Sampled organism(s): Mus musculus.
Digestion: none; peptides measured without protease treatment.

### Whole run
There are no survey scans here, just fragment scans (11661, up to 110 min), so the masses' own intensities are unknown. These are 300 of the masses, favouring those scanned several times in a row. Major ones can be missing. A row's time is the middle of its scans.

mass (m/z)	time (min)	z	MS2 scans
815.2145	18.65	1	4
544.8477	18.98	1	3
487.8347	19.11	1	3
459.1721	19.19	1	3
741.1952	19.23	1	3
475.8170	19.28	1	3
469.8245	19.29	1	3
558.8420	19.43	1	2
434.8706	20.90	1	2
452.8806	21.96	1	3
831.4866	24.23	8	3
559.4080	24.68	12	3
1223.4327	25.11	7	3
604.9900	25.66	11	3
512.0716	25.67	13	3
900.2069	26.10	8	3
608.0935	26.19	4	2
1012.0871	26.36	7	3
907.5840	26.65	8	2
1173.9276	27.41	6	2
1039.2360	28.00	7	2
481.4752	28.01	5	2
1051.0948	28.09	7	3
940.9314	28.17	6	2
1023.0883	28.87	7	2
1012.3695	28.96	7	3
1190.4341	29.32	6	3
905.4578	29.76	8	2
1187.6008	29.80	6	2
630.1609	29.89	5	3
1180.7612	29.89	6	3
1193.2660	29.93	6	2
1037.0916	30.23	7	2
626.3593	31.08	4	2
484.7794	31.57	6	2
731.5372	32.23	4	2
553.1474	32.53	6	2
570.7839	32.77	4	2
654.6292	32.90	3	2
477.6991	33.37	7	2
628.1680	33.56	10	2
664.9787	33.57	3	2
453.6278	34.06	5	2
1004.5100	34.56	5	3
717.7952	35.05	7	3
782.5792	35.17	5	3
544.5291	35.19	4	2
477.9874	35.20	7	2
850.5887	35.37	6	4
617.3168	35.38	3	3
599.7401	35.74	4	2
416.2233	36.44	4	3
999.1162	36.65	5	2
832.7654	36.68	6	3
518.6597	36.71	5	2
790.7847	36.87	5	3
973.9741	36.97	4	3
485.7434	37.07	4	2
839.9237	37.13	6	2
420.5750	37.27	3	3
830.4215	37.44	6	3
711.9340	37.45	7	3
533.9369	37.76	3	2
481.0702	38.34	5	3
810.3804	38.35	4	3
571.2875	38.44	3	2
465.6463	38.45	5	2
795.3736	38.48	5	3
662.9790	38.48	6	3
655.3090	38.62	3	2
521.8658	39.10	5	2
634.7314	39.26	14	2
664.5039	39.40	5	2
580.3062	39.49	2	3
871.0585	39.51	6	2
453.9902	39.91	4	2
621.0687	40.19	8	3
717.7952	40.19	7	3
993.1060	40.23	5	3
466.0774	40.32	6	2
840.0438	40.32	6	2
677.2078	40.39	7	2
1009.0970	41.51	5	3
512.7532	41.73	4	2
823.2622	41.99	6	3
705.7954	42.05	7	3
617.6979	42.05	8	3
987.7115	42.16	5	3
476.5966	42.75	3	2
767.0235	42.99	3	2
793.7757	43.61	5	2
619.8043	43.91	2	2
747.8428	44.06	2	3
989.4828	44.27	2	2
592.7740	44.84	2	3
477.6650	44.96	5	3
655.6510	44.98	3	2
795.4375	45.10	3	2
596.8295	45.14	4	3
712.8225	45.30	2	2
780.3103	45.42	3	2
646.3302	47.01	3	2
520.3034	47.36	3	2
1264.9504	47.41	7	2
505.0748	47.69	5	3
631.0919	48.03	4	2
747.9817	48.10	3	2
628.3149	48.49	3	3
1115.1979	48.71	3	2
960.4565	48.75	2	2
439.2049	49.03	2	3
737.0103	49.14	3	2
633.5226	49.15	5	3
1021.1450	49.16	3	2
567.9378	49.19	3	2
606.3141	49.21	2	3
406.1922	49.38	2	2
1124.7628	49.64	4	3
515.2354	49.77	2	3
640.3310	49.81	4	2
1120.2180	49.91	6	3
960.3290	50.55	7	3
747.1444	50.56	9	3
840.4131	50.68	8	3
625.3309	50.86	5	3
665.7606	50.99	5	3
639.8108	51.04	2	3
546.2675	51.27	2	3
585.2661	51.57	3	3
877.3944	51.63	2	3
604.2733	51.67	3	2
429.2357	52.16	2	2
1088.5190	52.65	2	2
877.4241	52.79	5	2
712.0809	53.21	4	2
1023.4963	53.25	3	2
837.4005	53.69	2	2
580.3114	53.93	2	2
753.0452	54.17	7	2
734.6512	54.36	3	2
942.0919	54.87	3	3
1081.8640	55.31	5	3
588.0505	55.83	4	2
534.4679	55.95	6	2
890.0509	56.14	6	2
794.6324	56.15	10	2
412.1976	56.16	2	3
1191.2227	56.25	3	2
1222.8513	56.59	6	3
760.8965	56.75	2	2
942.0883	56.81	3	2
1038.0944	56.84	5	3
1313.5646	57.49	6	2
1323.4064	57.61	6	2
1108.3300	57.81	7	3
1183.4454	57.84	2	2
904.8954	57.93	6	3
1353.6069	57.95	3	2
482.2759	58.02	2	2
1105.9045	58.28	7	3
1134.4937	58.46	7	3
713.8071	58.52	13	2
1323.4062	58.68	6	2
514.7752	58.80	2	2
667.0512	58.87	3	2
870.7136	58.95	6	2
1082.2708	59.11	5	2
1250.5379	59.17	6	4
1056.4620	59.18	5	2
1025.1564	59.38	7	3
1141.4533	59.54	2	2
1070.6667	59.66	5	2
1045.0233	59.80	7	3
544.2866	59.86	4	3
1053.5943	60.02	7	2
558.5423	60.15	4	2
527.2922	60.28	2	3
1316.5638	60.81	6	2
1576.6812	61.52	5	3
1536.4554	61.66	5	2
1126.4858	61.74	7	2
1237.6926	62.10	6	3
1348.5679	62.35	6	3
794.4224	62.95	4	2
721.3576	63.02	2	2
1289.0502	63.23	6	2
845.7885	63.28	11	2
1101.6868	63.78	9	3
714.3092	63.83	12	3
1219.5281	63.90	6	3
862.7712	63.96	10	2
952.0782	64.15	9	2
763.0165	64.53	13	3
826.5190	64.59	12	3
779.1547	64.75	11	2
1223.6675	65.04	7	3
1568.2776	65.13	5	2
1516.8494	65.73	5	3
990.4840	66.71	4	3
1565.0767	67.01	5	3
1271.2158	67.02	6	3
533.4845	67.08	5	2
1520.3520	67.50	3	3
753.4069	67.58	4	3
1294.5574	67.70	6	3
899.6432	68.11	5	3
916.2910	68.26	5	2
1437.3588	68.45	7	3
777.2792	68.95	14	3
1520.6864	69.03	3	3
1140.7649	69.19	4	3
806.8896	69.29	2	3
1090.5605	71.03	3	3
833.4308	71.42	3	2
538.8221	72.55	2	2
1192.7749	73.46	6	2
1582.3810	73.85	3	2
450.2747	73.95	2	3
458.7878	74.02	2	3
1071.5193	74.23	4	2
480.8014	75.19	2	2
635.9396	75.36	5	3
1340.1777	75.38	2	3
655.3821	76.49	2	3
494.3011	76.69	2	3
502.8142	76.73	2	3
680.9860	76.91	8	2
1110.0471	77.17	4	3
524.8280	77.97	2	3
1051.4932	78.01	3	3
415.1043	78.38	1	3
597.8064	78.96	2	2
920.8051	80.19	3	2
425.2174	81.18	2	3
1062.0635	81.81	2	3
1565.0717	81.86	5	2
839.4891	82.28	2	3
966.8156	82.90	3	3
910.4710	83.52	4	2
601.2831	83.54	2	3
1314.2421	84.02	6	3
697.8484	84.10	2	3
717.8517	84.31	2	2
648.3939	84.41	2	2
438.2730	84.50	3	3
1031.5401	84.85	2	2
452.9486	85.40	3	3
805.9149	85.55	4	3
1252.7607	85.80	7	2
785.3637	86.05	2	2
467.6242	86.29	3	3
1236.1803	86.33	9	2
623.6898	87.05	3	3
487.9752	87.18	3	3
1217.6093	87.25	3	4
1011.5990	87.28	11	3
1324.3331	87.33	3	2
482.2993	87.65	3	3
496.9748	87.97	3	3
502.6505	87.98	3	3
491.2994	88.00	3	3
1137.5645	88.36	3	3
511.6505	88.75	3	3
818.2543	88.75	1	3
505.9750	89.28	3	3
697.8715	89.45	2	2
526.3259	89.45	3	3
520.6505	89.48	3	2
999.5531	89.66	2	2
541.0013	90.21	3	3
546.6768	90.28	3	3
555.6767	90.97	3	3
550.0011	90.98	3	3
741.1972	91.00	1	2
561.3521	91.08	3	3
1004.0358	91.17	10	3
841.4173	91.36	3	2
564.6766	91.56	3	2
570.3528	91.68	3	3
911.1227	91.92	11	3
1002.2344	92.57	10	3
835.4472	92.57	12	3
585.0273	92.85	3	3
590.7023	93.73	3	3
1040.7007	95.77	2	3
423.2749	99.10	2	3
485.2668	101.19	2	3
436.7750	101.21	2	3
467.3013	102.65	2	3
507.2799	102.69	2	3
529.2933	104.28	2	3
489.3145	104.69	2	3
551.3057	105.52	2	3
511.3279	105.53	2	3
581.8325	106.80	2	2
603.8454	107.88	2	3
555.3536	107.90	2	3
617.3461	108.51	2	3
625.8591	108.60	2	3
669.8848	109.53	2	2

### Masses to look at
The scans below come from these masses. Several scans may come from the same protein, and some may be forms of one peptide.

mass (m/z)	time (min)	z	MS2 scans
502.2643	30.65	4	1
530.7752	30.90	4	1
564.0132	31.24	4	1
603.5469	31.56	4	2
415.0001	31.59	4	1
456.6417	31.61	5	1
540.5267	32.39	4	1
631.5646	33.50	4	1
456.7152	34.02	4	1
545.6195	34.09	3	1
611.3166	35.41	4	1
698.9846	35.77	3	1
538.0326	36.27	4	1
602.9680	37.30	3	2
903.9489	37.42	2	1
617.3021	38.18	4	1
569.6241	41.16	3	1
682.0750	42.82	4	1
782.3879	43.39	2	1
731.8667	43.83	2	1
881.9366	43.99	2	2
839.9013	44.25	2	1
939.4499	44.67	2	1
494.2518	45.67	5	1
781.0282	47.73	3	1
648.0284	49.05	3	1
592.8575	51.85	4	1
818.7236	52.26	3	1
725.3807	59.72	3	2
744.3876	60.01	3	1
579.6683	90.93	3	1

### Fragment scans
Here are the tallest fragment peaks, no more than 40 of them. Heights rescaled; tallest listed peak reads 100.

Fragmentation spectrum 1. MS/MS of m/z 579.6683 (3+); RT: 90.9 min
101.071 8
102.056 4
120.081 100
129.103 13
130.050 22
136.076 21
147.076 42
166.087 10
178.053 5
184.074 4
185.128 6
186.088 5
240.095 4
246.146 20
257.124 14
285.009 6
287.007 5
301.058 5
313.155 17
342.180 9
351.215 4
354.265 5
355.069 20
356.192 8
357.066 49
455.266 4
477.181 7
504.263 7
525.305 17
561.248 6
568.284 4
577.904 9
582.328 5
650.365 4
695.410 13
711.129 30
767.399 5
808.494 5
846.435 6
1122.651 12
Interpretation: PSVLQGLLSNLLAGQVQ
Confidence in the match: fairly confident
Fragment annotation:
| m/z | ion |
|---|---|
| 101.07 | imm(Q) |
| 130.05 | y1-NH3 |
| 147.08 | y1 |
| 246.15 | y2 |
| 257.12 | int. AGQ |
| 356.19 | y3-H2O |
| 525.31 | b5 |
| 582.33 | b6 |
| 695.41 | b7 |
| 808.49 | b8 |
| 1122.65 | b11 |

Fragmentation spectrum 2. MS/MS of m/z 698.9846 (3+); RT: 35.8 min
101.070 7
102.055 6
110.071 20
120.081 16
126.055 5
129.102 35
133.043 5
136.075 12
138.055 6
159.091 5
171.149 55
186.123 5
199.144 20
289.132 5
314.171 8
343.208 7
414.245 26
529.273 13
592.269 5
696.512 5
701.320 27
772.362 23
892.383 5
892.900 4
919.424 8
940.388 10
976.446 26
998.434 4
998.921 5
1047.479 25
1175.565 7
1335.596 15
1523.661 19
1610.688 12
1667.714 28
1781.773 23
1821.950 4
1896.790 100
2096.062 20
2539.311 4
Interpretation: VVDNGSGMC[Carbamidomethyl]KAGFAGDDAPRA
Confidence in the match: confident
Fragment annotation:
| m/z | ion |
|---|---|
| 120.08 | imm(F) |
| 133.04 | imm(C(cam)) |
| 171.15 | a2 |
| 199.14 | b2 |
| 289.13 | int. C[Carbamidomethyl]K |
| 314.17 | b3 |
| 343.21 | y3 |
| 414.25 | y4 |
| 529.27 | y5 |
| 701.32 | y7 |
| 772.36 | y8 |
| 919.42 | y9 |
| 940.39 | y19-NH3^2 |
| 976.45 | y10 |
| 998.43 | y20^2 |
| 1047.48 | y11 |
| 1175.57 | y12 |
| 1335.60 | y13 |
| 1523.66 | y15 |
| 1610.69 | y16 |
| 1667.71 | y17 |
| 1781.77 | y18 |
| 1896.79 | y19 |

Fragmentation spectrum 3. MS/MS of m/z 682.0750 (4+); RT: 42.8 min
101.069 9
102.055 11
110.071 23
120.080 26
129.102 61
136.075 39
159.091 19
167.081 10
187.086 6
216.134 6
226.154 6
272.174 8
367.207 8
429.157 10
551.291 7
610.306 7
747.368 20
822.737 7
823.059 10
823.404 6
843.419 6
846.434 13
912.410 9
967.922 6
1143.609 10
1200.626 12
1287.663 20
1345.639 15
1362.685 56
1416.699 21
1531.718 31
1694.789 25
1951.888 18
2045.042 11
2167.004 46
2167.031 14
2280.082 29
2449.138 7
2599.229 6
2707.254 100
Interpretation: QMWISKQEYDESGPSIVHRKC[Carbamidomethyl]F
Confidence in the match: confident
Fragment annotation:
| m/z | ion |
|---|---|
| 101.07 | a1 |
| 102.06 | imm(E) |
| 110.07 | imm(H) |
| 120.08 | imm(F) |
| 136.08 | imm(Y) |
| 159.09 | imm(W) |
| 216.13 | int. SK |
| 429.16 | b3-NH3 |
| 610.31 | y4 |
| 747.37 | y5 |
| 822.74 | y20^3 |
| 846.43 | y6 |
| 912.41 | y15^2 |
| 967.92 | y16-NH3^2 |
| 1143.61 | y9 |
| 1200.63 | y10 |
| 1287.66 | y11 |
| 1416.70 | y12 |
| 1531.72 | y13 |
| 1694.79 | y14 |
| 1951.89 | y16 |
| 2167.03 | y18 |
| 2280.08 | y19 |
| 2449.14 | y20-NH3 |

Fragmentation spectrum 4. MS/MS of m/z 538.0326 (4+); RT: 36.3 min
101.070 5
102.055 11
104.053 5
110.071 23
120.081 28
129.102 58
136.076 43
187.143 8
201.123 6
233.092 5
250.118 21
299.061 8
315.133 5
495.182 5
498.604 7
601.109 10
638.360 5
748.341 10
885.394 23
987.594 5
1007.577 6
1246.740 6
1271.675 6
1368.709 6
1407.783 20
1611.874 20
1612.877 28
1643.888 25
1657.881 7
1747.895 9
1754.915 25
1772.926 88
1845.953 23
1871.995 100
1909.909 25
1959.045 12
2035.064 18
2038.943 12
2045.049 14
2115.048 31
Interpretation: NYVEFTRILKHGAKDKDD
Confidence in the match: fairly confident
Fragment annotation:
| m/z | ion |
|---|---|
| 102.06 | imm(E) |
| 110.07 | imm(H) |
| 120.08 | imm(F) |
| 136.08 | imm(Y) |
| 250.12 | y7^3 |
| 748.34 | y7 |
| 885.39 | y8 |
| 1643.89 | y14 |
| 1657.88 | b14 |
| 1754.92 | b15-H2O |
| 1772.93 | b15 |
| 1872.00 | y16 |
| 2035.06 | y17 |

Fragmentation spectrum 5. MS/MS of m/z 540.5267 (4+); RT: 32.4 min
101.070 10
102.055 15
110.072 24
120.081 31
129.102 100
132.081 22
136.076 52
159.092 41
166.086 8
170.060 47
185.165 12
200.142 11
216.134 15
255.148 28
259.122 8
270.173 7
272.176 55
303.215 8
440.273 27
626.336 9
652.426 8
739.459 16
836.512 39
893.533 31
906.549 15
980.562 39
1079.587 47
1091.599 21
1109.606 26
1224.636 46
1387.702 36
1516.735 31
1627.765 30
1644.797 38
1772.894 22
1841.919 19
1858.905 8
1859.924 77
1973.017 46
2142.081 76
Interpretation: WISKQEYDESGPSIVHRK
Confidence in the match: confident
Fragment annotation:
| m/z | ion |
|---|---|
| 101.07 | imm(Q) |
| 102.06 | imm(E) |
| 110.07 | imm(H) |
| 129.10 | y1-H2O |
| 136.08 | imm(Y) |
| 159.09 | imm(W) |
| 216.13 | int. SK |
| 270.17 | y4^2 |
| 272.18 | a2 |
| 303.22 | y2 |
| 440.27 | y3 |
| 626.34 | b5-NH3 |
| 652.43 | y5 |
| 739.46 | y6 |
| 836.51 | y7 |
| 893.53 | y8 |
| 980.56 | y9 |
| 1091.60 | y10-H2O |
| 1109.61 | y10 |
| 1224.64 | y11 |
| 1387.70 | y12 |
| 1516.74 | y13 |
| 1627.77 | y14-NH3 |
| 1644.80 | y14 |
| 1772.89 | y15 |
| 1841.92 | y16-H2O |
| 1859.92 | y16 |
| 1973.02 | y17 |

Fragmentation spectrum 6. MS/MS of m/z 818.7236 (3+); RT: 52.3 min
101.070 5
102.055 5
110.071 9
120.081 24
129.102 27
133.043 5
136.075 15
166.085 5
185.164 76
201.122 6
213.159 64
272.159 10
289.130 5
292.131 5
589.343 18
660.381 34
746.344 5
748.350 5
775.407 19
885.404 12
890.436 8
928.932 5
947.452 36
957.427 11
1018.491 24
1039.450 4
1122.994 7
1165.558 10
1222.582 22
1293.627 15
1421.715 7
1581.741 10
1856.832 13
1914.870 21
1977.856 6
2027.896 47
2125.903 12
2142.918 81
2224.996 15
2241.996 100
Interpretation: LVVDNGSGMC[Carbamidomethyl]KAGFAGDDAPRAVF
Confidence in the match: confident
Fragment annotation:
| m/z | ion |
|---|---|
| 120.08 | imm(F) |
| 133.04 | imm(C(cam)) |
| 166.09 | y1 |
| 185.16 | a2 |
| 213.16 | b2 |
| 289.13 | int. C[Carbamidomethyl]K |
| 589.34 | y5 |
| 660.38 | y6 |
| 775.41 | y7 |
| 885.40 | y17^2 |
| 890.44 | y8 |
| 947.45 | y9 |
| 957.43 | y19^2 |
| 1018.49 | y10 |
| 1165.56 | y11 |
| 1222.58 | y12 |
| 1293.63 | y13 |
| 1421.72 | y14 |
| 1581.74 | y15 |
| 1856.83 | y18 |
| 2027.90 | y20 |
| 2125.90 | y21-NH3 |
| 2142.92 | y21 |
| 2242.00 | y22 |

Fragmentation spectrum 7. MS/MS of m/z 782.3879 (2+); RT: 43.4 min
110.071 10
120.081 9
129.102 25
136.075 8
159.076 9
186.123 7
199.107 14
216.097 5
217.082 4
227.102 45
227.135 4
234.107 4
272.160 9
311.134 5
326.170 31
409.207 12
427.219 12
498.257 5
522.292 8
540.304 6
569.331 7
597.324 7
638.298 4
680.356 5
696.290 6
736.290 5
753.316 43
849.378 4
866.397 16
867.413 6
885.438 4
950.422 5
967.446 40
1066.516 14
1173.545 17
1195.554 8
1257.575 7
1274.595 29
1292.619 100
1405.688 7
Interpretation: TGLPEVTIGKC[Carbamidomethyl]SSNT
Confidence in the match: confident
Fragment annotation:
| m/z | ion |
|---|---|
| 159.08 | b2 |
| 186.12 | int. GK |
| 199.11 | int. PE-CO |
| 216.10 | y2-H2O |
| 217.08 | y2-NH3 |
| 227.10 | int. PE |
| 234.11 | y2 |
| 272.16 | b3 |
| 326.17 | int. PEV |
| 427.22 | int. PEVT |
| 498.26 | b5 |
| 540.30 | int. PEVTI |
| 569.33 | a6 |
| 597.32 | b6 |
| 638.30 | y12-NH3^2 |
| 680.36 | b7-H2O |
| 696.29 | y6 |
| 736.29 | y7-NH3 |
| 753.32 | y7 |
| 849.38 | y8-NH3 |
| 866.40 | y8 |
| 950.42 | y9-NH3 |
| 967.45 | y9 |
| 1066.52 | y10 |
| 1195.55 | y11 |
| 1274.60 | y12-H2O |
| 1292.62 | y12 |
| 1405.69 | y13 |

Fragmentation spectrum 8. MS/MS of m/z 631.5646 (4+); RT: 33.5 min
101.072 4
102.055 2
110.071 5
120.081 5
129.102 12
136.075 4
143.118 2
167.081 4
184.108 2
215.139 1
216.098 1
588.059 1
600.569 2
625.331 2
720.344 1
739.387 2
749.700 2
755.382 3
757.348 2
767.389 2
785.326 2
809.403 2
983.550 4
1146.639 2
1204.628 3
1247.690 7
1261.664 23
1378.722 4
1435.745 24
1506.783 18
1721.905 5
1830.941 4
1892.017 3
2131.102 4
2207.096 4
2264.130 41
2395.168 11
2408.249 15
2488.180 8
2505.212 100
Interpretation: QMGSNRGASQAGMTGYGRPRQIIS
Confidence in the match: fairly confident
Fragment annotation:
| m/z | ion |
|---|---|
| 101.07 | a1 |
| 136.08 | imm(Y) |
| 216.10 | int. GAS |
| 755.38 | y22^3 |
| 1146.64 | y10 |
| 1247.69 | y11 |
| 1378.72 | y12 |
| 1435.75 | y13 |
| 1506.78 | y14 |
| 2207.10 | y21 |
| 2264.13 | y22 |
| 2395.17 | y23 |

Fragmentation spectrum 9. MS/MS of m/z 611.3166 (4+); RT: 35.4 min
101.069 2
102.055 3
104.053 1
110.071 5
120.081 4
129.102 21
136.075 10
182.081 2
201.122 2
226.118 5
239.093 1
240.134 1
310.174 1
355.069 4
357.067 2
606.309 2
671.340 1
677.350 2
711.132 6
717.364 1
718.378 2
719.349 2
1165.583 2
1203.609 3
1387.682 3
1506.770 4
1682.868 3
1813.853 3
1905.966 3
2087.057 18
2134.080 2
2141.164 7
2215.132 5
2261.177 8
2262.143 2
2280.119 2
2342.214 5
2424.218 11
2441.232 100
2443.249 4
Interpretation: [Acetyl]-ANKGPSYGMSREVQSKIEKKY
Confidence in the match: fairly confident
Fragment annotation:
| m/z | ion |
|---|---|
| 102.06 | imm(E) |
| 104.05 | imm(M) |
| 136.08 | imm(Y) |
| 182.08 | y1 |
| 310.17 | y2 |
| 677.35 | y17^3 |
| 1682.87 | y14 |
| 2087.06 | y18 |
| 2215.13 | y19 |
| 2261.18 | b20 |

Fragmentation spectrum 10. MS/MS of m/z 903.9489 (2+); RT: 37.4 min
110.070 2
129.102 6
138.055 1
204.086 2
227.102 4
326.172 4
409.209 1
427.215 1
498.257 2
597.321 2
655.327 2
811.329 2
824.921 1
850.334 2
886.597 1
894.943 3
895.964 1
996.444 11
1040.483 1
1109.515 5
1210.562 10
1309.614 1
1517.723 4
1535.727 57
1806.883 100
Compared with scan 7, this peptide measures about 243.12 Da heavier. Shared peaks include that scan's b5 and b6. Moved by the same mass: scan 7's y7 to 996.44 (y9 here), y8 to 1109.52 (y10 here), y9 to 1210.56 (y11 here), y12 to 1535.73 (y14 here).
Interpretation: TGLPEVTIGKC[Carbamidomethyl]SSNTDK
Confidence in the match: fairly confident
Fragment annotation:
| m/z | ion |
|---|---|
| 129.10 | y1-H2O |
| 227.10 | int. PE |
| 326.17 | int. PEV |
| 498.26 | b5 |
| 597.32 | b6 |
| 655.33 | y12^2 |
| 811.33 | y7 |
| 824.92 | y15^2 |
| 894.94 | precursor-H2O^2 |
| 996.44 | y9 |
| 1109.52 | y10 |
| 1210.56 | y11 |
| 1517.72 | y14-H2O |
| 1535.73 | y14 |

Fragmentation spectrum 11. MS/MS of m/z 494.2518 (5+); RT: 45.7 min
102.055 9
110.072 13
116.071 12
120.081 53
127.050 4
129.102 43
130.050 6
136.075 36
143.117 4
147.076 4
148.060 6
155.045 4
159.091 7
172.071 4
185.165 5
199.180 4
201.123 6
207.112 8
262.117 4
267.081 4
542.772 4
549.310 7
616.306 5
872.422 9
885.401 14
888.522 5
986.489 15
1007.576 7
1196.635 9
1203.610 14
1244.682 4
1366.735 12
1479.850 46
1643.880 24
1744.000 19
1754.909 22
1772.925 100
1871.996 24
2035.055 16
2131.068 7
Against scan 4, this peptide measures about 318.12 Da heavier. The peaks in common include scan 4's y8, y14, y16 and y17.
Interpretation: GNFNYVEFTRILKHGAKDKDD
Confidence in the match: fairly confident
Fragment annotation:
| m/z | ion |
|---|---|
| 102.06 | imm(E) |
| 110.07 | imm(H) |
| 120.08 | imm(F) |
| 136.08 | imm(Y) |
| 155.05 | b2-NH3 |
| 172.07 | b2 |
| 262.12 | int. NF |
| 885.40 | y8 |
| 1643.88 | y14 |
| 1754.91 | y15-H2O |
| 1772.93 | y15 |
| 1872.00 | y16 |
| 2035.06 | y17 |

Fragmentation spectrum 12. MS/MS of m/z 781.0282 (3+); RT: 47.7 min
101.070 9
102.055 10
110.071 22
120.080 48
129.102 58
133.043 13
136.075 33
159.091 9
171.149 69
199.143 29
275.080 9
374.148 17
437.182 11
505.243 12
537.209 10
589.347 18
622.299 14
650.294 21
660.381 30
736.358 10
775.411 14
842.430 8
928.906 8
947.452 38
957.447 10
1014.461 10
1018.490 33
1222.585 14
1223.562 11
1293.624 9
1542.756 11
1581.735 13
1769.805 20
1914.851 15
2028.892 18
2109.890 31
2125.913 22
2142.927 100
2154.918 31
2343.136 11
Compared with scan 6, this peptide measures about 113.09 Da lighter. Shared peaks include that scan's y7, y9, y10, y12, y13, y15, y19^2 and y21.
Interpretation: VVDNGSGMC[Carbamidomethyl]KAGFAGDDAPRAVF
Confidence in the match: confident
Fragment annotation:
| m/z | ion |
|---|---|
| 120.08 | imm(F) |
| 133.04 | imm(C(cam)) |
| 171.15 | a2 |
| 199.14 | b2 |
| 589.35 | y5 |
| 660.38 | y6 |
| 775.41 | y7 |
| 947.45 | y9 |
| 957.45 | y19^2 |
| 1014.46 | y20^2 |
| 1018.49 | y10 |
| 1222.59 | y12 |
| 1293.62 | y13 |
| 1581.74 | y15 |
| 1769.81 | y17 |
| 2125.91 | y21-NH3 |
| 2142.93 | y21 |

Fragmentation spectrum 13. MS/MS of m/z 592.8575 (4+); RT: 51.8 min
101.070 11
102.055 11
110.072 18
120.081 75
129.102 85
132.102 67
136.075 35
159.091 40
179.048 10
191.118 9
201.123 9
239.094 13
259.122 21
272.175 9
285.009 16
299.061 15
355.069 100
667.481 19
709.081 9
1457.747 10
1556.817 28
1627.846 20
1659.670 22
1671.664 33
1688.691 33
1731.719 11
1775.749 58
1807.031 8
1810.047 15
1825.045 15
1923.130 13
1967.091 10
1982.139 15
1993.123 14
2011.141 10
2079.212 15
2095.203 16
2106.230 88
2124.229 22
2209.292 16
Interpretation: KIKIIAPPERKYSVWIGGSIL
Confidence in the match: fairly confident
Fragment annotation:
| m/z | ion |
|---|---|
| 102.06 | imm(E) |
| 132.10 | y1 |
| 136.08 | imm(Y) |
| 159.09 | imm(W) |
| 667.48 | b6 |
| 1810.05 | b15 |
| 1923.13 | b16 |
| 1982.14 | y18-NH3 |
| 2106.23 | b19-H2O |
| 2124.23 | b19 |

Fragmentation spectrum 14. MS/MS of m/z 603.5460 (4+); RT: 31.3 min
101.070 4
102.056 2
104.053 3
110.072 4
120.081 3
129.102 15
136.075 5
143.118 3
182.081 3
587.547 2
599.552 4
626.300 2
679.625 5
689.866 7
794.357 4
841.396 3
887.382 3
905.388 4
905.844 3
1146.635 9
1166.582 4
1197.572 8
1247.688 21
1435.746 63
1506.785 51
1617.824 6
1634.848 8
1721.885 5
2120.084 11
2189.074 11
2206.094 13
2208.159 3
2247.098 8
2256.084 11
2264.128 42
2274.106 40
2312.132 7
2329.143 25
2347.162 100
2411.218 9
Against scan 8, this peptide measures about 112.07 Da lighter. The peaks in common include scan 8's y10, y11, y13, y14 and y22.
Interpretation: M[Oxidation]GSNRGASQAGMTGYGRPRQIIS
Confidence in the match: fairly confident
Fragment annotation:
| m/z | ion |
|---|---|
| 101.07 | imm(Q) |
| 104.05 | imm(M) |
| 136.08 | imm(Y) |
| 587.55 | precursor-CH4SO^4 |
| 626.30 | b7-CH4SO |
| 689.87 | y12^2 |
| 841.40 | b9-CH4SO |
| 887.38 | b9-H2O |
| 905.39 | b9 |
| 1146.64 | y10 |
| 1247.69 | y11 |
| 1435.75 | y13 |
| 1506.79 | y14 |
| 1617.82 | y15-NH3 |
| 1634.85 | y15 |
| 1721.89 | y16 |
| 2120.08 | y20 |
| 2189.07 | y21-H2O |
| 2247.10 | y22-NH3 |
| 2264.13 | y22 |

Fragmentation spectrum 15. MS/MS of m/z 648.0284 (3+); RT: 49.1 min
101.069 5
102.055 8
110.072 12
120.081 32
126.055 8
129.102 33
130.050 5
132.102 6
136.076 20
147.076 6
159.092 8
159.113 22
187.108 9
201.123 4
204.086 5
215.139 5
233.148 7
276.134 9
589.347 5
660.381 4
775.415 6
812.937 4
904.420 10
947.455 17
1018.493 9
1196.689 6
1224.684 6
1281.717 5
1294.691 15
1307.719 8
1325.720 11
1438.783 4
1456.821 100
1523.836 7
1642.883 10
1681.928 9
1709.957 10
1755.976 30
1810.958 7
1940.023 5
Interpretation: SVIADPRGNTLGRGTTITL
Confidence in the match: fairly confident
Fragment annotation:
| m/z | ion |
|---|---|
| 132.10 | y1 |
| 159.11 | a2 |
| 187.11 | b2 |
| 215.14 | y2-H2O |
| 233.15 | y2 |
| 812.94 | y16-H2O^2 |
| 1456.82 | y14 |
| 1642.88 | y16 |
| 1681.93 | a17 |
| 1709.96 | b17 |
| 1755.98 | y17 |
| 1810.96 | b18 |

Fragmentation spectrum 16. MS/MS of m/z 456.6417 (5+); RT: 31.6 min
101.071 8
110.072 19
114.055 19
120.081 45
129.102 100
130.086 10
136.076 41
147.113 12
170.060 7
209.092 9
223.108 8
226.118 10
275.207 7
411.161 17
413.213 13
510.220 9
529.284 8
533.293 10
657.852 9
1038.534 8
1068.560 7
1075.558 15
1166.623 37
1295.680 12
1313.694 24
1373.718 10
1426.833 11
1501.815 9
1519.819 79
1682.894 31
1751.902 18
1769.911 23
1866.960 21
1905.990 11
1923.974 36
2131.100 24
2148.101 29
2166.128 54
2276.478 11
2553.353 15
Compared with scan 9, this peptide measures about 163.07 Da lighter. Moved by the same mass: that scan's y2 to 147.11 (y1 here), y14 to 1519.82 (y13 here), y18 to 1923.97 (y17 here).
Interpretation: [Acetyl]-ANKGPSYGMSREVQSKIEKK
Confidence in the match: fairly confident
Fragment annotation:
| m/z | ion |
|---|---|
| 101.07 | imm(Q) |
| 114.06 | b1 |
| 129.10 | y1-H2O |
| 130.09 | y1-NH3 |
| 136.08 | imm(Y) |
| 147.11 | y1 |
| 275.21 | y2 |
| 413.21 | b4 |
| 1501.82 | y13-H2O |
| 1519.82 | y13 |
| 1682.89 | y14 |
| 1751.90 | y15-H2O |
| 1769.91 | y15 |
| 1866.96 | y16 |
| 1905.99 | y17-H2O |
| 1923.97 | y17 |
| 2148.10 | y19-H2O |
| 2166.13 | y19 |

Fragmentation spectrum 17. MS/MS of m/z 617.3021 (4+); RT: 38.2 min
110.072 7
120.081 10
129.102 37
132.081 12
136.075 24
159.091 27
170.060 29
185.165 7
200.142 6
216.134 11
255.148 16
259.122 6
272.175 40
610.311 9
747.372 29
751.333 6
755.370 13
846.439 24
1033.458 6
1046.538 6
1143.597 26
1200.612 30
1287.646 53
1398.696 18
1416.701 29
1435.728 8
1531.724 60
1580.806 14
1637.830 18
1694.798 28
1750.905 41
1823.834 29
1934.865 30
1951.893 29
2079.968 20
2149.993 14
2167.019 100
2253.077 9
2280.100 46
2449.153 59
Relative to scan 3, this peptide measures about 259.09 Da lighter. Recurring here: that scan's y10, y11, y12, y13, y14, y16, y18 and y19.
Interpretation: WISKQEYDESGPSIVHRKC[Carbamidomethyl]F
Confidence in the match: confident
Fragment annotation:
| m/z | ion |
|---|---|
| 110.07 | imm(H) |
| 120.08 | imm(F) |
| 136.08 | imm(Y) |
| 159.09 | imm(W) |
| 216.13 | int. SK |
| 272.18 | a2 |
| 610.31 | y4 |
| 747.37 | y5 |
| 755.37 | b6-NH3 |
| 846.44 | y6 |
| 1033.46 | b8-NH3 |
| 1046.54 | y8 |
| 1143.60 | y9 |
| 1200.61 | y10 |
| 1287.65 | y11 |
| 1398.70 | y12-H2O |
| 1416.70 | y12 |
| 1531.72 | y13 |
| 1694.80 | y14 |
| 1823.83 | y15 |
| 1934.87 | y16-NH3 |
| 1951.89 | y16 |
| 2079.97 | y17 |
| 2149.99 | y18-NH3 |
| 2167.02 | y18 |
| 2280.10 | y19 |

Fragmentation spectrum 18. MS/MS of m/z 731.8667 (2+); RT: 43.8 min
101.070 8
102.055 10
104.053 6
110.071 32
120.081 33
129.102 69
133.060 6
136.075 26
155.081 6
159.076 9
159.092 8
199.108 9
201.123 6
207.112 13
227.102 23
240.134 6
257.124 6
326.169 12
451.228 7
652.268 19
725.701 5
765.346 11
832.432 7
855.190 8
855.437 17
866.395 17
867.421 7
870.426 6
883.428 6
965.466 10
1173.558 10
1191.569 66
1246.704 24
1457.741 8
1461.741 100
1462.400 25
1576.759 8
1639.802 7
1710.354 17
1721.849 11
Relative to scan 7, this peptide measures about 101.04 Da lighter. The peaks in common include that scan's b2. Shifted by that mass: that scan's y2 to 133.06 (y1 here), y7 to 652.27 (y6 here), y8 to 765.35 (y7 here), y9 to 866.40 (y8 here), y10 to 965.47 (y9 here).
Interpretation: TGLPEVTIGKC[Carbamidomethyl]SSN
Confidence in the match: confident
Fragment annotation:
| m/z | ion |
|---|---|
| 102.06 | imm(E) |
| 133.06 | y1 |
| 159.08 | b2 |
| 326.17 | int. PEV |
| 652.27 | y6 |
| 765.35 | y7 |
| 866.40 | y8 |
| 965.47 | y9 |
| 1173.56 | y11-H2O |
| 1191.57 | y11 |

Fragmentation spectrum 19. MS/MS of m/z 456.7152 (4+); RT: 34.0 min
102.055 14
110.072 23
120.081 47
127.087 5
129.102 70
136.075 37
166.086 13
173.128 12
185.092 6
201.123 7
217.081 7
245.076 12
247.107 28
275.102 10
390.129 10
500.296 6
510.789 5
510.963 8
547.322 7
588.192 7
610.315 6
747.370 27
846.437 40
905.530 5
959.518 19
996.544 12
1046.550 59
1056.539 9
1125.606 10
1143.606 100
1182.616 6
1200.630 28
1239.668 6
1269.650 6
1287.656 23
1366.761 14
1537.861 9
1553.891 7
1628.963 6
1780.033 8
Against scan 17, this peptide measures about 642.35 Da lighter. Shared peaks include that scan's y4, y5, y6, y8, y9, y10 and y11.
Interpretation: EYDESGPSIVHRKC[Carbamidomethyl]F
Confidence in the match: confident
Fragment annotation:
| m/z | ion |
|---|---|
| 102.06 | a1 |
| 110.07 | imm(H) |
| 120.08 | imm(F) |
| 136.08 | imm(Y) |
| 166.09 | y1 |
| 173.13 | int. SI-CO |
| 185.09 | int. PS |
| 201.12 | int. SI |
| 217.08 | int. ES |
| 245.08 | int. DE |
| 275.10 | b2-H2O |
| 390.13 | b3-H2O |
| 610.32 | y4 |
| 747.37 | y5 |
| 846.44 | y6 |
| 959.52 | y7 |
| 1046.55 | y8 |
| 1125.61 | y9-H2O |
| 1143.61 | y9 |
| 1182.62 | y10-H2O |
| 1200.63 | y10 |
| 1269.65 | y11-H2O |
| 1287.66 | y11 |

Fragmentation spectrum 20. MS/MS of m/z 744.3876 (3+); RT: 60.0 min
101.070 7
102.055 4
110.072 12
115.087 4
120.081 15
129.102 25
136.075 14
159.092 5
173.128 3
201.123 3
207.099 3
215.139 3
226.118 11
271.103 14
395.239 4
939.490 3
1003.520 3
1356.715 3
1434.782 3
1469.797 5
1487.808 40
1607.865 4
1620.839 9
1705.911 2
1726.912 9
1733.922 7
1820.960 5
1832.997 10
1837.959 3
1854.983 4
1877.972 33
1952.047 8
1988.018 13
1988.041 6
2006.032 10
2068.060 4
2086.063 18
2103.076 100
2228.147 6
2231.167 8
Interpretation: GAPQGSLGEYLFERLTLKHD
Confidence in the match: fairly confident
Fragment annotation:
| m/z | ion |
|---|---|
| 101.07 | a2 |
| 102.06 | imm(E) |
| 110.07 | imm(H) |
| 120.08 | imm(F) |
| 136.08 | imm(Y) |
| 173.13 | int. SL-CO |
| 201.12 | int. SL |
| 215.14 | int. LT |
| 226.12 | b3 |
| 271.10 | y2 |
| 939.49 | y16^2 |
| 1003.52 | y17^2 |
| 1434.78 | y11 |
| 1620.84 | y13 |
| 1733.92 | y14 |
| 1820.96 | y15 |
| 1877.97 | y16 |
| 1988.02 | y17-H2O |
| 2006.03 | y17 |
| 2086.06 | y18-NH3 |
| 2103.08 | y18 |

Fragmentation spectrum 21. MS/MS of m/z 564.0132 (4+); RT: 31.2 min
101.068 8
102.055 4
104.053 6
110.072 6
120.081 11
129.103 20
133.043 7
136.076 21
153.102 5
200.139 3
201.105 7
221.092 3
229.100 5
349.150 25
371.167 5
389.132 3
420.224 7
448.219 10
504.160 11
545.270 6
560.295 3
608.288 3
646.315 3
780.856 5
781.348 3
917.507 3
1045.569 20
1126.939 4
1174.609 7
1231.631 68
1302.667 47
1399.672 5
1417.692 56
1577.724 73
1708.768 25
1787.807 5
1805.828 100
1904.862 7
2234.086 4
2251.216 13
Interpretation: YGQVPMC[Carbamidomethyl]DAGEQC[Carbamidomethyl]AVRKGAR
Confidence in the match: confident
Fragment annotation:
| m/z | ion |
|---|---|
| 102.06 | imm(E) |
| 104.05 | imm(M) |
| 133.04 | imm(C(cam)) |
| 136.08 | imm(Y) |
| 201.11 | int. PM-CO |
| 221.09 | b2 |
| 229.10 | int. PM |
| 349.15 | b3 |
| 389.13 | int. PMC[Carbamidomethyl] |
| 420.22 | a4 |
| 448.22 | b4 |
| 504.16 | int. PMC[Carbamidomethyl]D |
| 545.27 | b5 |
| 780.86 | y14-NH3^2 |
| 917.51 | y8 |
| 1045.57 | y9 |
| 1174.61 | y10 |
| 1231.63 | y11 |
| 1302.67 | y12 |
| 1399.67 | y13-H2O |
| 1417.69 | y13 |
| 1577.72 | y14 |
| 1708.77 | y15 |
| 1787.81 | y16-H2O |
| 1805.83 | y16 |

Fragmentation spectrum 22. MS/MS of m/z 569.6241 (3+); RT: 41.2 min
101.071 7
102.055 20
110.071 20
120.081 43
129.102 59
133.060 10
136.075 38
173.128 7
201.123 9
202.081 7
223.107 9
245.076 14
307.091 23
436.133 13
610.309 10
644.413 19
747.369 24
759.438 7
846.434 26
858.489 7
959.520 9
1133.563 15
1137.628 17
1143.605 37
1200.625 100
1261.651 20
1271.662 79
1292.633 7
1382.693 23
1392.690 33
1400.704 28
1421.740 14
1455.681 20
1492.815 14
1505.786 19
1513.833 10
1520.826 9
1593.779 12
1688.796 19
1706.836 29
Interpretation: NSIMKC[Carbamidomethyl]DVDIRKDL
Confidence in the match: fairly confident
Fragment annotation:
| m/z | ion |
|---|---|
| 202.08 | b2 |
| 644.41 | y5 |
| 759.44 | y6 |
| 858.49 | y7 |
| 1133.56 | y9 |
| 1261.65 | y10 |
| 1392.69 | y11 |
| 1505.79 | y12 |

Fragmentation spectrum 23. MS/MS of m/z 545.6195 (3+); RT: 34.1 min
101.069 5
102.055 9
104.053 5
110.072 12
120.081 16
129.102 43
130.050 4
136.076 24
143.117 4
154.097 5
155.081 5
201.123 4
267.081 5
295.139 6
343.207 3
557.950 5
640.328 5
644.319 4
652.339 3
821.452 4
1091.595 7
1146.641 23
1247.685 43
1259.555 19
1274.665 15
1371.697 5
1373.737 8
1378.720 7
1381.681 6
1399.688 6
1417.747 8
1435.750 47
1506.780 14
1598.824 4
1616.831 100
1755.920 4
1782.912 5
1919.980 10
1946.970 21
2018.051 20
Compared with scan 8, this peptide measures about 888.39 Da lighter. Shared peaks include scan 8's y10, y11, y12, y13 and y14.
Interpretation: QAGMTGYGRPRQIIS
Confidence in the match: fairly confident
Fragment annotation:
| m/z | ion |
|---|---|
| 104.05 | imm(M) |
| 136.08 | imm(Y) |
| 201.12 | y2-H2O |
| 1146.64 | y10 |
| 1247.69 | y11 |
| 1378.72 | y12 |
| 1399.69 | b13-NH3 |
| 1417.75 | y13-H2O |
| 1435.75 | y13 |
| 1506.78 | y14 |

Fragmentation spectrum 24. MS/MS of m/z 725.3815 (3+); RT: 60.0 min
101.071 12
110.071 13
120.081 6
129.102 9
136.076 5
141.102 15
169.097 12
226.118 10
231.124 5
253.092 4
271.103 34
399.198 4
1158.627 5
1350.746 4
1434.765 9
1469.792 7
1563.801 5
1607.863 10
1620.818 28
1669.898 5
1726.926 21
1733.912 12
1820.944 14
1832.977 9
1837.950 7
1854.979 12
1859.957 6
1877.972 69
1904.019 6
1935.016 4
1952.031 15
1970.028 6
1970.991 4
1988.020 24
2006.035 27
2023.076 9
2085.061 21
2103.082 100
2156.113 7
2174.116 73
Compared with scan 20, this peptide measures about 57.02 Da lighter. The peaks in common include scan 20's y2, y11, y13, y14, y15, y16, y17 and y18. Moved by the same mass: scan 20's b3 to 169.10 (b2 here).
Interpretation: APQGSLGEYLFERLTLKHD
Confidence in the match: confident
Fragment annotation:
| m/z | ion |
|---|---|
| 101.07 | imm(Q) |
| 110.07 | imm(H) |
| 120.08 | imm(F) |
| 136.08 | imm(Y) |
| 141.10 | a2 |
| 169.10 | b2 |
| 226.12 | int. PQ |
| 253.09 | y2-H2O |
| 271.10 | y2 |
| 399.20 | y3 |
| 1158.63 | y9 |
| 1434.77 | y11 |
| 1563.80 | y12 |
| 1620.82 | y13 |
| 1733.91 | y14 |
| 1820.94 | y15 |
| 1859.96 | y16-H2O |
| 1877.97 | y16 |
| 1904.02 | b17 |
| 1988.02 | y17-H2O |
| 2006.04 | y17 |
| 2023.08 | b18-H2O |
| 2085.06 | y18-H2O |
| 2103.08 | y18 |
| 2174.12 | precursor |

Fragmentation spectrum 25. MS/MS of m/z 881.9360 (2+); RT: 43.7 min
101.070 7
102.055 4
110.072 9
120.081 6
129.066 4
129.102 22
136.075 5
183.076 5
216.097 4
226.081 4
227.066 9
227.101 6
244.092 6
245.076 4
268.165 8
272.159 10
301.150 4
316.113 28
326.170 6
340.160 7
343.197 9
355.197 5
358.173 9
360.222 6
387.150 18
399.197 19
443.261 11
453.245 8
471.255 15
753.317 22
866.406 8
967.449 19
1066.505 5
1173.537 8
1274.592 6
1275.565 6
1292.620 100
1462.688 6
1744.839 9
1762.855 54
Against scan 7, this peptide measures about 199.10 Da heavier. The peaks in common include scan 7's y7, y8, y9, y10 and y12. Shifted by that mass: that scan's b2 to 358.17 (b4 here), b3 to 471.26 (b5 here).
Interpretation: AQTGLPEVTIGKC[Carbamidomethyl]SSNT
Confidence in the match: fairly confident
Fragment annotation:
| m/z | ion |
|---|---|
| 101.07 | imm(Q) |
| 102.06 | y1-H2O |
| 183.08 | b2-NH3 |
| 216.10 | y2-H2O |
| 227.10 | int. PE |
| 268.17 | int. GLP |
| 272.16 | int. TGL |
| 301.15 | b3 |
| 326.17 | int. PEV |
| 340.16 | b4-H2O |
| 358.17 | b4 |
| 443.26 | a5 |
| 453.25 | b5-H2O |
| 471.26 | b5 |
| 753.32 | y7 |
| 866.41 | y8 |
| 967.45 | y9 |
| 1066.51 | y10 |
| 1274.59 | y12-H2O |
| 1275.57 | y12-NH3 |
| 1292.62 | y12 |
| 1762.86 | precursor |

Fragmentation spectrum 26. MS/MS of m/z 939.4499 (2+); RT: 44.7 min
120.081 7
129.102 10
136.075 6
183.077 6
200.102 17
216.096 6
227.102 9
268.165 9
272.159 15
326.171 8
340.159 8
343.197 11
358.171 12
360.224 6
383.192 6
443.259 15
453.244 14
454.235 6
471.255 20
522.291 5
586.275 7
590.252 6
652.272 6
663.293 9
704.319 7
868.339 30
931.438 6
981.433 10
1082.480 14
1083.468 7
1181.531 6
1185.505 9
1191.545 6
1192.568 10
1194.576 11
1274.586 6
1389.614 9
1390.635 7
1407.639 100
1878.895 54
Against scan 25, the neutral mass is about 115.03 Da heavier. Recurring here: that scan's b4 and b5. Moved by the same mass: that scan's y7 to 868.34 (y8 here), y8 to 981.43 (y9 here), y9 to 1082.48 (y10 here), y10 to 1181.53 (y11 here), y12 to 1407.64 (y13 here).
Interpretation: AQTGLPEVTIGKC[Carbamidomethyl]SSNTD
Confidence in the match: fairly confident
Fragment annotation:
| m/z | ion |
|---|---|
| 183.08 | b2-NH3 |
| 200.10 | b2 |
| 216.10 | int. NT |
| 227.10 | int. PE |
| 268.17 | int. GLP |
| 272.16 | int. TGL |
| 326.17 | int. PEV |
| 340.16 | b4-H2O |
| 358.17 | b4 |
| 443.26 | a5 |
| 453.24 | b5-H2O |
| 454.24 | b5-NH3 |
| 471.26 | b5 |
| 704.32 | y13^2 |
| 868.34 | y8 |
| 981.43 | y9 |
| 1082.48 | y10 |
| 1181.53 | y11 |
| 1389.61 | y13-H2O |
| 1390.64 | y13-NH3 |
| 1407.64 | y13 |

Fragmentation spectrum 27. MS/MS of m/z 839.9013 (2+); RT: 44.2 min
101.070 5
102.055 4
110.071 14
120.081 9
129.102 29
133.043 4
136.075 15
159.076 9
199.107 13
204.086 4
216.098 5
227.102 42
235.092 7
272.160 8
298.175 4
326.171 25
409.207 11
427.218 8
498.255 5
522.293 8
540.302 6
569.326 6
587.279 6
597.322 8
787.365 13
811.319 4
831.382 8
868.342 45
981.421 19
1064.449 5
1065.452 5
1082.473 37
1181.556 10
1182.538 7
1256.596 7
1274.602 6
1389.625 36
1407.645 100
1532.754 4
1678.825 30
Compared with scan 7, this peptide measures about 115.03 Da heavier. Shared peaks include that scan's b2, b3, b5 and b6. Shifted by that mass: scan 7's y6 to 811.32 (y7 here), y7 to 868.34 (y8 here), y8 to 981.42 (y9 here), y9 to 1082.47 (y10 here), y10 to 1181.56 (y11 here).
Interpretation: TGLPEVTIGKC[Carbamidomethyl]SSNTD
Confidence in the match: confident
Fragment annotation:
| m/z | ion |
|---|---|
| 102.06 | imm(E) |
| 133.04 | imm(C(cam)) |
| 159.08 | b2 |
| 199.11 | int. PE-CO |
| 216.10 | int. NT |
| 227.10 | int. PE |
| 235.09 | y2 |
| 272.16 | b3 |
| 326.17 | int. PEV |
| 427.22 | int. PEVT |
| 498.26 | b5 |
| 540.30 | int. PEVTI |
| 569.33 | a6 |
| 597.32 | b6 |
| 811.32 | y7 |
| 831.38 | precursor-NH3^2 |
| 868.34 | y8 |
| 981.42 | y9 |
| 1064.45 | y10-H2O |
| 1065.45 | y10-NH3 |
| 1082.47 | y10 |
| 1181.56 | y11 |
| 1389.63 | y13-H2O |
| 1407.65 | y13 |

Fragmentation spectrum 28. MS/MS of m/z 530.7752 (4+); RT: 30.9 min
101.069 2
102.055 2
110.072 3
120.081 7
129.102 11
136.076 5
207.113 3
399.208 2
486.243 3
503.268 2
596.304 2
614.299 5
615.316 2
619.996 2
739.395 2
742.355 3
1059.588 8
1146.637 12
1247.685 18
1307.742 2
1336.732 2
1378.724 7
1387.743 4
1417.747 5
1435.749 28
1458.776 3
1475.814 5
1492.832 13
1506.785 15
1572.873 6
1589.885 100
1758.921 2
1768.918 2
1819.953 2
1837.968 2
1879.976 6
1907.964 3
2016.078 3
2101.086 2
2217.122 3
Relative to scan 8, this peptide measures about 403.16 Da lighter. The peaks in common include that scan's y10, y11, y12, y13 and y14.
Interpretation: NRGASQAGMTGYGRPRQIIS
Confidence in the match: fairly confident
Fragment annotation:
| m/z | ion |
|---|---|
| 136.08 | imm(Y) |
| 399.21 | b4 |
| 486.24 | b5 |
| 614.30 | b6 |
| 742.36 | b8 |
| 1146.64 | y10 |
| 1247.69 | y11 |
| 1378.72 | y12 |
| 1417.75 | y13-H2O |
| 1435.75 | y13 |
| 1506.79 | y14 |

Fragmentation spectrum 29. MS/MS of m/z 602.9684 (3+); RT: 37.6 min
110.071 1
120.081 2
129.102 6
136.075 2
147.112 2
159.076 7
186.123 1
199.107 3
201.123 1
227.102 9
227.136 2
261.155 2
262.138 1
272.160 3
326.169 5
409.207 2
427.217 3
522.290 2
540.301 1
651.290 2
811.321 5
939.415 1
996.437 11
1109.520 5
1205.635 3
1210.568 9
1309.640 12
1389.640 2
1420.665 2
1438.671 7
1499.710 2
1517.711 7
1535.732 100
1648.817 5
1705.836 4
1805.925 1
The same neutral mass as scan 10, in a different charge state and at about the same time. The peaks in common include that scan's y7, y9, y10, y11 and y14.
Interpretation: TGLPEVTIGKC[Carbamidomethyl]SSNTDK
Confidence in the match: confident
Fragment annotation:
| m/z | ion |
|---|---|
| 129.10 | y1-H2O |
| 147.11 | y1 |
| 159.08 | b2 |
| 186.12 | int. GK |
| 199.11 | int. PE-CO |
| 201.12 | int. VT |
| 227.10 | int. PE |
| 262.14 | y2 |
| 272.16 | b3 |
| 326.17 | int. PEV |
| 427.22 | int. PEVT |
| 540.30 | int. PEVTI |
| 651.29 | y6 |
| 811.32 | y7 |
| 939.42 | y8 |
| 996.44 | y9 |
| 1109.52 | y10 |
| 1210.57 | y11 |
| 1309.64 | y12 |
| 1420.67 | y13-H2O |
| 1438.67 | y13 |
| 1517.71 | y14-H2O |
| 1535.73 | y14 |
| 1648.82 | y15 |
| 1705.84 | y16 |

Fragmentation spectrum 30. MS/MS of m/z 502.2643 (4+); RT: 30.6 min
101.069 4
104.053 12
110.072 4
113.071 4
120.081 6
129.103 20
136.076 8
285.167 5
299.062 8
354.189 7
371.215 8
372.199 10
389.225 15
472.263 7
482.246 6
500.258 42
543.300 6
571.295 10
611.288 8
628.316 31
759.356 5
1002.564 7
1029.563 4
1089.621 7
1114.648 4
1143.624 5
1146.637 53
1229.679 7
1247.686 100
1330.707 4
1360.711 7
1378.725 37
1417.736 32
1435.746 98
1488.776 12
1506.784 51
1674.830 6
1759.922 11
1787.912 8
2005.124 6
Relative to scan 28, the neutral mass is about 114.04 Da lighter. Shared peaks include scan 28's y10, y11, y12, y13 and y14. Shifted by that mass: scan 28's b4 to 285.17 (b3 here), b5 to 372.20 (b4 here), b6 to 500.26 (b5 here), b8 to 628.32 (b7 here).
Interpretation: RGASQAGMTGYGRPRQIIS
Confidence in the match: confident
Fragment annotation:
| m/z | ion |
|---|---|
| 104.05 | imm(M) |
| 136.08 | imm(Y) |
| 285.17 | b3 |
| 354.19 | b4-H2O |
| 372.20 | b4 |
| 472.26 | a5 |
| 482.25 | b5-H2O |
| 500.26 | b5 |
| 543.30 | a6 |
| 571.30 | b6 |
| 611.29 | b7-NH3 |
| 628.32 | b7 |
| 759.36 | b8 |
| 1089.62 | y9 |
| 1146.64 | y10 |
| 1229.68 | y11-H2O |
| 1247.69 | y11 |
| 1360.71 | y12-H2O |
| 1378.73 | y12 |
| 1417.74 | y13-H2O |
| 1435.75 | y13 |
| 1488.78 | y14-H2O |
| 1506.78 | y14 |
| 1674.83 | b16 |
| 1759.92 | a17 |
| 1787.91 | b17 |

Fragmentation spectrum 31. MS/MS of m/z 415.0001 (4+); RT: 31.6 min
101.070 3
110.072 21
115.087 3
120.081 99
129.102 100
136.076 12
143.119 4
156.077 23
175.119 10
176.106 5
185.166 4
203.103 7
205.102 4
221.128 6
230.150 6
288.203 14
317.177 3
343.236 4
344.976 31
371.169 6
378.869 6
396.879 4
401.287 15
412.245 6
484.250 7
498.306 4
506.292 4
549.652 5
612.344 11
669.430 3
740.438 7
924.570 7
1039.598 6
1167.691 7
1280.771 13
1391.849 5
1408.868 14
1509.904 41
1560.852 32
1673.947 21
Interpretation: FTKIKDALKKISQH
Confidence in the match: confident
Fragment annotation:
| m/z | ion |
|---|---|
| 101.07 | imm(Q) |
| 110.07 | imm(H) |
| 120.08 | imm(F) |
| 156.08 | y1 |
| 221.13 | a2 |
| 230.15 | int. TK |
| 343.24 | int. TKI |
| 371.17 | y3 |
| 484.25 | y4 |
| 612.34 | y5 |
| 740.44 | y6 |
| 924.57 | y8 |
| 1039.60 | y9 |
| 1167.69 | y10 |
| 1280.77 | y11 |
| 1391.85 | y12-NH3 |
| 1408.87 | y12 |
| 1509.90 | y13 |

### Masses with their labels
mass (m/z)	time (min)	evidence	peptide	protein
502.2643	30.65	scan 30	RGASQAGMTGYGRPRQIIS	Tagln
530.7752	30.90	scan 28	NRGASQAGMTGYGRPRQIIS	Tagln
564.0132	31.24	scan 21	YGQVPMC[Carbamidomethyl]DAGEQC[Carbamidomethyl]AVRKGAR	Cartpt
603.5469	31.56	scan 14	M[Oxidation]GSNRGASQAGMTGYGRPRQIIS	Tagln
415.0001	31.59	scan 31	FTKIKDALKKISQH	Scgb2b24
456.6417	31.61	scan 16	[Acetyl]-ANKGPSYGMSREVQSKIEKK	Tagln
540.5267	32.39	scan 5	WISKQEYDESGPSIVHRK	Actb (or a close relative)
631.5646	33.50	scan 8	QMGSNRGASQAGMTGYGRPRQIIS	Tagln
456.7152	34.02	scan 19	EYDESGPSIVHRKC[Carbamidomethyl]F	Actb (or a close relative)
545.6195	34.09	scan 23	QAGMTGYGRPRQIIS	Tagln
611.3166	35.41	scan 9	[Acetyl]-ANKGPSYGMSREVQSKIEKKY	Tagln
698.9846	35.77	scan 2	VVDNGSGMC[Carbamidomethyl]KAGFAGDDAPRA	Actb
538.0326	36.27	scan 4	NYVEFTRILKHGAKDKDD	Myl9
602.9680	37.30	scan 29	TGLPEVTIGKC[Carbamidomethyl]SSNTDK	Bpifa2
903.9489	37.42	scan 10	TGLPEVTIGKC[Carbamidomethyl]SSNTDK	Bpifa2
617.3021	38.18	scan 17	WISKQEYDESGPSIVHRKC[Carbamidomethyl]F	Actb (or a close relative)
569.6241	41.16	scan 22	NSIMKC[Carbamidomethyl]DVDIRKDL	Actb (or a close relative)
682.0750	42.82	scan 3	QMWISKQEYDESGPSIVHRKC[Carbamidomethyl]F	Actb (or a close relative)
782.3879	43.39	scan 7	TGLPEVTIGKC[Carbamidomethyl]SSNT	Bpifa2
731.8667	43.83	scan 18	TGLPEVTIGKC[Carbamidomethyl]SSN	Bpifa2
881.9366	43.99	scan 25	AQTGLPEVTIGKC[Carbamidomethyl]SSNT	Bpifa2
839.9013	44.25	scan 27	TGLPEVTIGKC[Carbamidomethyl]SSNTD	Bpifa2
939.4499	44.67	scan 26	AQTGLPEVTIGKC[Carbamidomethyl]SSNTD	Bpifa2
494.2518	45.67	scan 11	GNFNYVEFTRILKHGAKDKDD	Myl9
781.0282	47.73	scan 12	VVDNGSGMC[Carbamidomethyl]KAGFAGDDAPRAVF	Actb
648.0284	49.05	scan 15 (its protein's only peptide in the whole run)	SVIADPRGNTLGRGTTITL	Hsp90b1 (rests on one peptide)
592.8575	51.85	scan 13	KIKIIAPPERKYSVWIGGSIL	Actb (or a close relative)
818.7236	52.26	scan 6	LVVDNGSGMC[Carbamidomethyl]KAGFAGDDAPRAVF	Actb
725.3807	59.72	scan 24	APQGSLGEYLFERLTLKHD	Ftl1
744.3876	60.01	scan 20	GAPQGSLGEYLFERLTLKHD	Ftl1
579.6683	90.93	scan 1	PSVLQGLLSNLLAGQVQ	Bpifa2

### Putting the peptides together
- Scans 1, 7, 10, 18, 25, 26, 27 and 29: 7 peptides of BPI fold-containing family A member 2 (Bpifa2, P07743). These scans cover residues 149-167 and 216-232 of its 235 residues.
- Scans 2, 3, 5, 6, 12, 13, 17, 19 and 22: 9 peptides of Actin, cytoplasmic 1 (Actb, P60710). These scans cover residues 8-31, 280-293, 326-346 and 354-375 of its 375 residues. 6 of the peptides could also come from a close relative.
- Scans 4 and 11: 2 peptides of Myosin regulatory light polypeptide 9 (Myl9, Q9CQ19). These scans cover residues 152-172 of its 172 residues.
- Scans 8, 9, 14, 16, 23, 28 and 30: 7 peptides of Transgelin (Tagln, P37804). These scans cover residues 2-22 and 178-201 of its 201 residues.
- Scans 20 and 24: 2 peptides of Ferritin light chain 1 (Ftl1, P29391). These scans cover residues 164-183 of its 183 residues.